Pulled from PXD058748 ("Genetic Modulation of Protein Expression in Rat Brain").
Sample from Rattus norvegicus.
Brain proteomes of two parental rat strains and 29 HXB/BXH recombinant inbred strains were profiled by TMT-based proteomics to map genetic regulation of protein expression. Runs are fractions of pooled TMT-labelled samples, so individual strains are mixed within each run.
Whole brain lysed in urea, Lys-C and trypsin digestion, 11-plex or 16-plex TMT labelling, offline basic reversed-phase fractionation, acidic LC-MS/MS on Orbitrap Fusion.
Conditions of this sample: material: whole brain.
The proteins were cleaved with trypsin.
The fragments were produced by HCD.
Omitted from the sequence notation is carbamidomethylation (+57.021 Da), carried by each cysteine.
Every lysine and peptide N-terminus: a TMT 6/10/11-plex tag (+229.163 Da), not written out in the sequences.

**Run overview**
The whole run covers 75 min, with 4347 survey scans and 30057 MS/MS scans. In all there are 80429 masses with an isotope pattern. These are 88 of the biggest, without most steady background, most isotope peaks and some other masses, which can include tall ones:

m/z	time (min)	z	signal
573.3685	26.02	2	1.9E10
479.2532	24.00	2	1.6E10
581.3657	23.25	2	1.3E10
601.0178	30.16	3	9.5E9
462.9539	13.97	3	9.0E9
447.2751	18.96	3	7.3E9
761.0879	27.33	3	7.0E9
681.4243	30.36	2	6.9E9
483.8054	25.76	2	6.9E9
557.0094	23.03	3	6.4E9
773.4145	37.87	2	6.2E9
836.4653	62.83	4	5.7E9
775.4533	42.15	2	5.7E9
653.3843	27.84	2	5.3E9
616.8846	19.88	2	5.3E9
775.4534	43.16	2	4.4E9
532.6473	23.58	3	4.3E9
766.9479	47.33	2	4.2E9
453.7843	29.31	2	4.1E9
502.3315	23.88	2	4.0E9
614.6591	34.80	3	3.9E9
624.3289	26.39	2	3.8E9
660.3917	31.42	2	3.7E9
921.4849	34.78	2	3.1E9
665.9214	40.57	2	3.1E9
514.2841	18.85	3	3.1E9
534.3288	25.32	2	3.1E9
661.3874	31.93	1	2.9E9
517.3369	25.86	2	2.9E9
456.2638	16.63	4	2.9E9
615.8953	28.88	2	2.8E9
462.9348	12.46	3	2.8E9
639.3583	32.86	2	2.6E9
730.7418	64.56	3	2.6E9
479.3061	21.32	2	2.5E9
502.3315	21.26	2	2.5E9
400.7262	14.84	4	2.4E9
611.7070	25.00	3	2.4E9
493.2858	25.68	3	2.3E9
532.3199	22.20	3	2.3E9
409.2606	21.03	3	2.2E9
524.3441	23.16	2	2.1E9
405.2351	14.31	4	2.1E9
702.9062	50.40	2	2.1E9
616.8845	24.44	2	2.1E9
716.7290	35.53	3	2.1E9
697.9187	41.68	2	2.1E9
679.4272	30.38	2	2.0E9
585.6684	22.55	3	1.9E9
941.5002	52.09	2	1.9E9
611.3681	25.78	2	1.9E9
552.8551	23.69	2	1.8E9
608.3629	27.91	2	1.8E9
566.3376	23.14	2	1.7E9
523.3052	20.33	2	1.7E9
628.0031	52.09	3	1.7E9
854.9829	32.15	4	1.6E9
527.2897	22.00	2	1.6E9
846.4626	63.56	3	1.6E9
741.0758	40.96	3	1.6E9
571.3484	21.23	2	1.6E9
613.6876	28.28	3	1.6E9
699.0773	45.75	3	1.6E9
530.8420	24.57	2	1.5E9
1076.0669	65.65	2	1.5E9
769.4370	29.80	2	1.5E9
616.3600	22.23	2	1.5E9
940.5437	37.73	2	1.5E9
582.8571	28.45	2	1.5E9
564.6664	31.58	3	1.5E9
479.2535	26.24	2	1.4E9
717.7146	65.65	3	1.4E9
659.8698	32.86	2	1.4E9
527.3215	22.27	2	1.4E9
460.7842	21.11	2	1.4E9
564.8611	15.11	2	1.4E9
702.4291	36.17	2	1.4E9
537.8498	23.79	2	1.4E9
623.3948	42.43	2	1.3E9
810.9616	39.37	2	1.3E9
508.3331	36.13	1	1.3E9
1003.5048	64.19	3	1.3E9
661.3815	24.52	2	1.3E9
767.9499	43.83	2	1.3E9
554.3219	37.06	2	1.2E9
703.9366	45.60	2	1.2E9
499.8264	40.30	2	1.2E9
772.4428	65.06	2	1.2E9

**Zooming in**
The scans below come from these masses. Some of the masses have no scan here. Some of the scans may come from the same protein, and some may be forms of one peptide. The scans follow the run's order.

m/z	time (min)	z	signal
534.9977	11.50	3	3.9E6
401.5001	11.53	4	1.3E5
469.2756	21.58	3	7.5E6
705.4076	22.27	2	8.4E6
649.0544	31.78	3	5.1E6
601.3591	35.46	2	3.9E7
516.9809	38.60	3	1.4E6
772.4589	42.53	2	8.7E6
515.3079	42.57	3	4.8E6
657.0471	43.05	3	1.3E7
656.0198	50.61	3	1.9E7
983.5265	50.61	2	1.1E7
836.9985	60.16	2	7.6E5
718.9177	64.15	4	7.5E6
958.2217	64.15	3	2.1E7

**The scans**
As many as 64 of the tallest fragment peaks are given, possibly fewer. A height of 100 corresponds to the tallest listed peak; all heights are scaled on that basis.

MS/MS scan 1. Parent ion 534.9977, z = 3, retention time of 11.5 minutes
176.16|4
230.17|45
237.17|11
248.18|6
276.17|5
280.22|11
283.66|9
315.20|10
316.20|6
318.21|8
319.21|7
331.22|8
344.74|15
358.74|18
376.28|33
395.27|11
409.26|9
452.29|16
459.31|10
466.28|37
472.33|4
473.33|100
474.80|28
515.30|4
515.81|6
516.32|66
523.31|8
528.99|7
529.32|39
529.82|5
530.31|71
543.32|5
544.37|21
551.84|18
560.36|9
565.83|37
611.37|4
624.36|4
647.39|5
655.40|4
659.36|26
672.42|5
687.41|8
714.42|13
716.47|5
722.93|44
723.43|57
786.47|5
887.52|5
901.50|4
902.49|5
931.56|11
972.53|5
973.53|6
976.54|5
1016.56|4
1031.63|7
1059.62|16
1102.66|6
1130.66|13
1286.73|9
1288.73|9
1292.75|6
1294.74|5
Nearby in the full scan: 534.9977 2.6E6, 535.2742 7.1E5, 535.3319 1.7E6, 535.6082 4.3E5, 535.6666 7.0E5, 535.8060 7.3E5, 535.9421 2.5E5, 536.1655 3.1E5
Candidate: KETNQAPK
How sure: 99%
Interpreted peaks: whole tag at 230.17, y2++ at 237.17, b2++ at 358.74, y1 at 376.28, b3++ at 409.26, b4++ at 466.28, y2 at 473.33, parent-H2O+++ at 528.99, parent-NH3+++ at 529.32, b5++ at 530.31, y3 at 544.37, b6++ at 565.83, y4-NH3 at 655.40, y4 at 672.42, b2 at 716.47, y5 at 786.47, y6 at 887.52, b4 at 931.56, y7 at 1016.56, a5 at 1031.63, b5 at 1059.62, a6 at 1102.66, b6 at 1130.66

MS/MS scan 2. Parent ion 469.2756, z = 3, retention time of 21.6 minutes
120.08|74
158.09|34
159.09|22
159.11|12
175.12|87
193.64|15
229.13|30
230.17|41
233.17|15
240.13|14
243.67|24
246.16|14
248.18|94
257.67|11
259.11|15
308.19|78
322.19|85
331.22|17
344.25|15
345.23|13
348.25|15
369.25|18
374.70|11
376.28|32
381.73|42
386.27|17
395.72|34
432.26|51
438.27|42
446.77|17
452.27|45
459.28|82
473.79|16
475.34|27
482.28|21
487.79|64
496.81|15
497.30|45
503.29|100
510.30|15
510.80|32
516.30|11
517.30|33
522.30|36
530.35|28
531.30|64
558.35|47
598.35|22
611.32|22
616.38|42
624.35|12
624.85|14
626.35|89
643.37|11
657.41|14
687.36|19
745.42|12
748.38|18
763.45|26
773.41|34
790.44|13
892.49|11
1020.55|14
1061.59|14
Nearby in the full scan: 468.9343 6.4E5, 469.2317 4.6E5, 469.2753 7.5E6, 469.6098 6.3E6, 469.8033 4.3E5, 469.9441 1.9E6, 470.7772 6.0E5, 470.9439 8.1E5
Candidate: RQEFLASVAR
How sure: 99%
Interpreted peaks: imm(F) at 120.08, y1-NH3 at 158.09, y1 at 175.12, b1++ at 193.64, y2-NH3 at 229.13, whole tag at 230.17, y2 at 246.16, b2++ at 257.67, b3++ at 322.19, y3 at 345.23, b1 at 386.27, b4++ at 395.72, y4 at 432.26, b5++ at 452.27, b6++ at 487.79, b2-NH3 at 497.30, y5 at 503.29, b7-H2O++ at 522.30, b7++ at 531.30, y6 at 616.38, b3-NH3 at 626.35, b3 at 643.37, y7 at 763.45, b4-NH3 at 773.41, b4 at 790.44, y8 at 892.49, y9 at 1020.55, b7 at 1061.59

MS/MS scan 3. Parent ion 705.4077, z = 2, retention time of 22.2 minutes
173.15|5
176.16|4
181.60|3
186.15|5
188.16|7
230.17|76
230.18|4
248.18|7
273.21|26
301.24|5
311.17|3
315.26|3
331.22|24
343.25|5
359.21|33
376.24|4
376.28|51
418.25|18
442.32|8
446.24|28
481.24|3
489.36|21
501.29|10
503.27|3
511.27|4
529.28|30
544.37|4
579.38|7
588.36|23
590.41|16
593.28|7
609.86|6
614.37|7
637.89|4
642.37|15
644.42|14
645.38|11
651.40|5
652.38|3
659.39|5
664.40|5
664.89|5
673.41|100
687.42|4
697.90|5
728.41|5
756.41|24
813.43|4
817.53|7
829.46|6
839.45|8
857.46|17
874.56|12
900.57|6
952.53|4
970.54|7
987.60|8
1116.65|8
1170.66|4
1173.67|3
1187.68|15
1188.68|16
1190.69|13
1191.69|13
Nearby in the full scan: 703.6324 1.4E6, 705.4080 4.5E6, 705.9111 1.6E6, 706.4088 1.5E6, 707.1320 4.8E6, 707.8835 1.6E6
Candidate: ESM[+15.9949]INTIK
How sure: 99%
Interpreted peaks: whole tag at 230.17, a1 at 331.22, b1 at 359.21, y1 at 376.28, a2 at 418.25, b2 at 446.24, y2 at 489.36, b3-CH4SO at 529.28, y3 at 590.41, b3 at 593.28, b4-CH4SO at 642.37, parent-CH4SO++ at 673.41, y4-NH3 at 687.42, b5-CH4SO at 756.41, y5 at 817.53, b6-CH4SO at 857.46, y6-CH4SO at 900.57, b7-CH4SO at 970.54, y7-CH4SO at 987.60

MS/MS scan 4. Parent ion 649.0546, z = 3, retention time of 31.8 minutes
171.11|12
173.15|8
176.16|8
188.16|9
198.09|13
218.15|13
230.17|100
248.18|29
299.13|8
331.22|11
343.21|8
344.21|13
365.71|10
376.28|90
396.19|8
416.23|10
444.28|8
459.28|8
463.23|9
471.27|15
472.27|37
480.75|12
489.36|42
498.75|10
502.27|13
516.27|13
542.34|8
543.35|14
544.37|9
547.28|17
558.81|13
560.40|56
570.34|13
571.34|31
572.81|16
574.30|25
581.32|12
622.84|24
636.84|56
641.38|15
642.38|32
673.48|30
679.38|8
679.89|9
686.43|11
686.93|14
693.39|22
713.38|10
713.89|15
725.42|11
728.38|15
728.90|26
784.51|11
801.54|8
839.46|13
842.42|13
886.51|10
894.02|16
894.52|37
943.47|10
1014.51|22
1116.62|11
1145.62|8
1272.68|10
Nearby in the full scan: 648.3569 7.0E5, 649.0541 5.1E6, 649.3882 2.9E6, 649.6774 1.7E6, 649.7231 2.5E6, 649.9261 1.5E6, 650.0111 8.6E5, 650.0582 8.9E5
Candidate: TQDRETALQLAIK
How sure: 99%
Interpreted peaks: whole tag at 230.17, b1 at 331.22, b4++ at 365.71, y1 at 376.28, b2 at 459.28, b6++ at 480.75, y2 at 489.36, b7++ at 516.27, y3 at 560.40, b8++ at 572.81, b3 at 574.30, b9++ at 636.84, y4 at 673.48, y10++ at 686.43, y10++ isotope at 686.93, b10++ at 693.39, b4-NH3 at 713.38, b11++ at 728.90, y5-NH3 at 784.51, y5 at 801.54, b5-NH3 at 842.42, b6-NH3 at 943.47, b7-NH3 at 1014.51, b9 at 1272.68

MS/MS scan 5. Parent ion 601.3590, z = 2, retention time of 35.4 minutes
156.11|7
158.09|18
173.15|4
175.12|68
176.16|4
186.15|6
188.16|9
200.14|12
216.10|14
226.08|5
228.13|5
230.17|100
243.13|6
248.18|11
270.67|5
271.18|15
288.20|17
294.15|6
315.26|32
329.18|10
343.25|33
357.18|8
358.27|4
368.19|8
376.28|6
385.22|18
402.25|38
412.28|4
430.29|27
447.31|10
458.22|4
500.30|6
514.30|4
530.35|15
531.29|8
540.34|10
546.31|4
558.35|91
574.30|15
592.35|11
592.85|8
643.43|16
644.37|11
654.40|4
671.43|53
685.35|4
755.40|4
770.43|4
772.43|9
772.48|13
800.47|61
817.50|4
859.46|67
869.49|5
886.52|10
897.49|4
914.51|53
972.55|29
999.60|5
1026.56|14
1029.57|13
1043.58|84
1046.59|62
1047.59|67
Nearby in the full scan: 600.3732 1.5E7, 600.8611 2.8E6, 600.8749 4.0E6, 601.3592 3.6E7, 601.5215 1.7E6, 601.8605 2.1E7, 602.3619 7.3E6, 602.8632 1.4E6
Candidate: LSQLENLR
How sure: 99%
Interpreted peaks: y1-NH3 at 158.09, y1 at 175.12, internal-NL-CO at 200.14, internal-SQ at 216.10, internal-NL at 228.13, whole tag at 230.17, internal-LE at 243.13, y2-NH3 at 271.18, y2 at 288.20, a1 at 315.26, internal-SQL at 329.18, b1 at 343.25, internal-LEN at 357.18, y3-NH3 at 385.22, y3 at 402.25, b2-H2O at 412.28, b2 at 430.29, internal-SQLE at 458.22, a3 at 530.35, y4 at 531.29, b3-H2O at 540.34, b3 at 558.35, parent-H2O++ at 592.35, parent-NH3++ at 592.85, a4 at 643.43, y5 at 644.37, b4-NH3 at 654.40, b4 at 671.43, y6-NH3 at 755.40, y6 at 772.43, a5 at 772.48, b5 at 800.47, y7 at 859.46, a6 at 886.52, b6-NH3 at 897.49, b6 at 914.51

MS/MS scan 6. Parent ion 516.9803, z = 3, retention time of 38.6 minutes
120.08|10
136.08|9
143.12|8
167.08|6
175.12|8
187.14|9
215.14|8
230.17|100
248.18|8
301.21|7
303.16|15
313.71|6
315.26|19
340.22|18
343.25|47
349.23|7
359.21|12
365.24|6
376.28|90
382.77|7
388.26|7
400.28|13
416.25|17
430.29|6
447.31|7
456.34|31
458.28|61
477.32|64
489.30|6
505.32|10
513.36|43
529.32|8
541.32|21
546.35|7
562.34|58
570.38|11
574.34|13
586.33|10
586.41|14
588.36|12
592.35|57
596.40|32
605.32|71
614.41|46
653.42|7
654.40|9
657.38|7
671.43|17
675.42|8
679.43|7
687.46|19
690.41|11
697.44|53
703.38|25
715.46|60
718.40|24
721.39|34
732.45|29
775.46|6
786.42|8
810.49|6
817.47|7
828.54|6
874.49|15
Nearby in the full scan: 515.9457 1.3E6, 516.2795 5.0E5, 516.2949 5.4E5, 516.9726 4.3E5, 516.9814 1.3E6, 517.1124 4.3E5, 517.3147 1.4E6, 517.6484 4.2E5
Candidate: ILGTTLEDTK
How sure: 99%
Interpreted peaks: internal-TL-CO at 187.14, internal-TL at 215.14, whole tag at 230.17, a1 at 315.26, b1 at 343.25, y1 at 376.28, b2 at 456.34, y2 at 477.32, b3 at 513.36, y3-H2O at 574.34, a4 at 586.41, y3 at 592.35, b4-H2O at 596.40, b4 at 614.41, a5 at 687.46, b5-H2O at 697.44, y4-H2O at 703.38, b5 at 715.46, y4 at 721.39, b6 at 828.54
Probable second peptide in the scan: EVM[+15.9949]IVGIGEK (3+), giving b2 at 458.28, y2 at 505.32, y3 at 562.34, b3 at 605.32, y4 at 675.42, b4 at 718.40, y5 at 732.45, b5 at 817.47, b6 at 874.49

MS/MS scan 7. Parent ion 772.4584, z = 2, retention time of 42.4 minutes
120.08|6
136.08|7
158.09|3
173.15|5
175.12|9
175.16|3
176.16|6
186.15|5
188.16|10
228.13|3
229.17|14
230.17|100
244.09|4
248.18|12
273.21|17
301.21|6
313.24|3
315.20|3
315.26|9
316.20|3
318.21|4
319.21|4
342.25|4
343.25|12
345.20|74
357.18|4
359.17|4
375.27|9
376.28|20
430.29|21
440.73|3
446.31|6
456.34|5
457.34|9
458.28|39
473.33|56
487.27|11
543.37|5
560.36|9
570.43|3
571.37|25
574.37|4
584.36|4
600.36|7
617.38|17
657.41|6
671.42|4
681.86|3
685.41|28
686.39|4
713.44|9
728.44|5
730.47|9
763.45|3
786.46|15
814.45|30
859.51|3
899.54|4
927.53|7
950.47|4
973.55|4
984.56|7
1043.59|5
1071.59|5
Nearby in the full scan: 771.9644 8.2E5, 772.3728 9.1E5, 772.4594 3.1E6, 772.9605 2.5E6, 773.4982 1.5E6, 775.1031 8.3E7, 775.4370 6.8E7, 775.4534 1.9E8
Candidate: DLLNELGSPK
How sure: 99%
Interpreted peaks: internal-LN at 228.13, whole tag at 230.17, internal-NE at 244.09, b1 at 345.20, internal-LNE at 357.18, y1 at 376.28, a2 at 430.29, b2 at 458.28, y2 at 473.33, a3 at 543.37, y3 at 560.36, b3 at 571.37, y4 at 617.38, a4 at 657.41, b4 at 685.41, y5-NH3 at 713.44, y5 at 730.47, parent-H2O++ at 763.45, a5 at 786.46, b5 at 814.45, y6 at 859.51, a6 at 899.54, b6 at 927.53, y7 at 973.55, b7 at 984.56, a8 at 1043.59, b8 at 1071.59

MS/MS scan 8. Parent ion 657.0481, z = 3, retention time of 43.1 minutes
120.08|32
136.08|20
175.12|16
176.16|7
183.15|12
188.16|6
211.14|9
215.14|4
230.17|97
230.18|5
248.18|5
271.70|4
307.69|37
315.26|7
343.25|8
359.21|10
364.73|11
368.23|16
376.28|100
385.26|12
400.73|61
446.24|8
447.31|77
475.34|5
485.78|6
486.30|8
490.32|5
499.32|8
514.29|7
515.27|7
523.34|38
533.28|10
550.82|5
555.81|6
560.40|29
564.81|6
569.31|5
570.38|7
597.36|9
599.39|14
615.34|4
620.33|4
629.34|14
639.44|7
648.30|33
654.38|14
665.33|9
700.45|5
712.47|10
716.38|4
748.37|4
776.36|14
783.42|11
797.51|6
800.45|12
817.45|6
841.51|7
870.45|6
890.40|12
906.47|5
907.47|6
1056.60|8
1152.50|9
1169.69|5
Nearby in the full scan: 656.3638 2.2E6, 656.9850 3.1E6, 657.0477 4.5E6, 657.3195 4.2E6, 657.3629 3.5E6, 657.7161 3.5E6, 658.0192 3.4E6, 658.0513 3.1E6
Candidate: RLDADLGGTEILTPLR
How sure: 99%
Interpreted peaks: y1 at 175.12, whole tag at 230.17, b3++ at 307.69, y3-NH3 at 368.23, y3 at 385.26, b5++ at 400.73, b7++ at 485.78, y4 at 486.30, b8++ at 514.29, b9-H2O++ at 555.81, b9++ at 564.81, b3-NH3 at 597.36, y5 at 599.39, b10-H2O++ at 620.33, b10++ at 629.34, y6 at 712.47, b5-NH3 at 783.42, b5 at 800.45, y7 at 841.51, y10 at 1056.60, y11 at 1169.69

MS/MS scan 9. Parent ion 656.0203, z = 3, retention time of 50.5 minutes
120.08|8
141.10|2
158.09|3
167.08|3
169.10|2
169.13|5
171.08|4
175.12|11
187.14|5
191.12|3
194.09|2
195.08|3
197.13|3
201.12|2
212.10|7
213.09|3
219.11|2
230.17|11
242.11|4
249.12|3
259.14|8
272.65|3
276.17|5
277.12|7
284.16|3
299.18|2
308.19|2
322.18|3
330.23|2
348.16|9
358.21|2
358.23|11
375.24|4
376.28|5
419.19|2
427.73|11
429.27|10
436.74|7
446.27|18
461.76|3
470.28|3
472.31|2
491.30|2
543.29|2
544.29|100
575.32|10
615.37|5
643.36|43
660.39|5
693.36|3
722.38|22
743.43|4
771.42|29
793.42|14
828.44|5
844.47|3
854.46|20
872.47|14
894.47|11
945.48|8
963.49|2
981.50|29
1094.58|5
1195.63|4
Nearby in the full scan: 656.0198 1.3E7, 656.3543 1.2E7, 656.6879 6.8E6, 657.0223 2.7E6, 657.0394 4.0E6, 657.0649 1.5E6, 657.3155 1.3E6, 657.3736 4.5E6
Candidate: QADVQTLSTAFEAVTR
How sure: 99%
Interpreted peaks: imm(F) at 120.08, y1-NH3 at 158.09, y1 at 175.12, internal-AF-CO at 191.12, internal-LS at 201.12, internal-AF at 219.11, whole tag at 230.17, internal-FE-CO at 249.12, y2-NH3 at 259.14, y2 at 276.17, internal-FE at 277.12, a1 at 330.23, internal-AFE at 348.16, y3-NH3 at 358.21, b1 at 358.23, y3 at 375.24, internal-AFEA at 419.19, b2 at 429.27, y4 at 446.27, b3 at 544.29, y5 at 575.32, a4 at 615.37, b4 at 643.36, y6 at 722.38, a5 at 743.43, b5 at 771.42, y7 at 793.42, a6 at 844.47, b6-H2O at 854.46, b6 at 872.47, y8 at 894.47, y9-H2O at 963.49, y9 at 981.50, y10 at 1094.58, y11 at 1195.63

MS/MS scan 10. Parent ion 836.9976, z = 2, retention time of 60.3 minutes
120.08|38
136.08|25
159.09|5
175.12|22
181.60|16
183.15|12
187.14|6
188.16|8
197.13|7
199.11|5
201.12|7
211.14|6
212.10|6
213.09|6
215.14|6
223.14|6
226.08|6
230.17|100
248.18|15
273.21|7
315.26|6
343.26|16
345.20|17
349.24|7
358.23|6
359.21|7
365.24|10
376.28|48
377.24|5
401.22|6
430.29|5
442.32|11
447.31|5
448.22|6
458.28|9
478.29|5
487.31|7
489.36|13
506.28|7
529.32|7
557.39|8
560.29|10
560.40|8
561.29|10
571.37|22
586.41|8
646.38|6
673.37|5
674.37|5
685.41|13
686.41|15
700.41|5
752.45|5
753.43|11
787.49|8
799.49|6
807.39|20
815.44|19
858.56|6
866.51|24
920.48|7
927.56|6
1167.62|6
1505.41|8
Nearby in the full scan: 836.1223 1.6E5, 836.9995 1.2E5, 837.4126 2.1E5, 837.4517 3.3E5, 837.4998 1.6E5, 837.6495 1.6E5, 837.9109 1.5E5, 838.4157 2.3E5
Candidate: DLLEDLGQALK
How sure: 99%
Interpreted peaks: whole tag at 230.17, b1 at 345.20, y1 at 376.28, a2 at 430.29, b2 at 458.28, y2 at 489.36, y3 at 560.40, b3 at 571.37, b4 at 700.41, b5 at 815.44, y6 at 858.56, b9-NH3 at 1167.62

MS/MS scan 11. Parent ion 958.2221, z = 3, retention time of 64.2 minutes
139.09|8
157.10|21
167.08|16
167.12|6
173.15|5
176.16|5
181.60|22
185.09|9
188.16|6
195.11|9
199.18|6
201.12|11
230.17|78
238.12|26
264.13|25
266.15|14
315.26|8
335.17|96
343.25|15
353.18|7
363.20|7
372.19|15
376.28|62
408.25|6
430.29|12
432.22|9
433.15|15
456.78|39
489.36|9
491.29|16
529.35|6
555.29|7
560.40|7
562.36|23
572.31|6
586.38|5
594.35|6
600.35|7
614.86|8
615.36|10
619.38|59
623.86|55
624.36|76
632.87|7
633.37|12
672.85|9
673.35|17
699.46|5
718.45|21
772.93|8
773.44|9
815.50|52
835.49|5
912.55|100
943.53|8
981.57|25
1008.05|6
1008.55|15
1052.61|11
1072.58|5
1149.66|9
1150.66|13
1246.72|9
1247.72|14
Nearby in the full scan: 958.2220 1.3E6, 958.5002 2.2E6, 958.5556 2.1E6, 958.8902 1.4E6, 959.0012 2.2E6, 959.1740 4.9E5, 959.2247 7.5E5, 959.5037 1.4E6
Against scan 10, this peptide measures about 1199.66 Da heavier. The peaks in common include scan 10's y1, y2 and y3.
Candidate: LSVGLEDEKDLLEDLGQALK
How sure: 90%
Interpreted peaks: whole tag at 230.17, a1 at 315.26, b1 at 343.25, y1 at 376.28, b2 at 430.29, y2 at 489.36, b3 at 529.35, y3 at 560.40, b4 at 586.38, b5 at 699.46, b10++ at 772.93, b10++ isotope at 773.44, b7 at 943.53, b14++ at 1008.05, b8 at 1072.58

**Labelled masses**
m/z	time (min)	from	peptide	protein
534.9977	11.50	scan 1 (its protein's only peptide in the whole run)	KETNQAPK	Lrrc59 (rests on one peptide)
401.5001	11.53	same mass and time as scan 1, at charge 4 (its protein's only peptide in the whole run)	KETNQAPK	Lrrc59 (rests on one peptide)
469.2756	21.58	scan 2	RQEFLASVAR	Ankib1
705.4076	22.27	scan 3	ESM[+15.9949]INTIK	Fsd1l
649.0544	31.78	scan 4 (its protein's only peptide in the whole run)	TQDRETALQLAIK	Ankfy1 (rests on one peptide)
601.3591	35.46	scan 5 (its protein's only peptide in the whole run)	LSQLENLR	Dmac2l (rests on one peptide)
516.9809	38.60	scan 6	ILGTTLEDTK	Vwa5a
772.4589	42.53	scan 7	DLLNELGSPK	Wdr11
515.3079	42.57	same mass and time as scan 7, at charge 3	DLLNELGSPK	Wdr11
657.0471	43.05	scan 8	RLDADLGGTEILTPLR	Vwa5a
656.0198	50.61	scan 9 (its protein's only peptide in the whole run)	QADVQTLSTAFEAVTR	Pitpnm1 (rests on one peptide)
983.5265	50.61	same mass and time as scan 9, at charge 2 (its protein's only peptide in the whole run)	QADVQTLSTAFEAVTR	Pitpnm1 (rests on one peptide)
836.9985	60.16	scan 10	DLLEDLGQALK	Cth
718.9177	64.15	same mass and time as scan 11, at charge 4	LSVGLEDEKDLLEDLGQALK	Cth
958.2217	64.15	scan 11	LSVGLEDEKDLLEDLGQALK	Cth

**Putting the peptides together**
- Scans 6 and 8: 2 peptides of von Willebrand factor A domain-containing protein 5A (Vwa5a, Q75WE7). These scans cover residues 359-374 and 713-722 of its 822 residues.
- Scans 10 and 11: 2 peptides of Cystathionine gamma-lyase (Cth, P18757). These scans cover residues 375-394 of its 398 residues.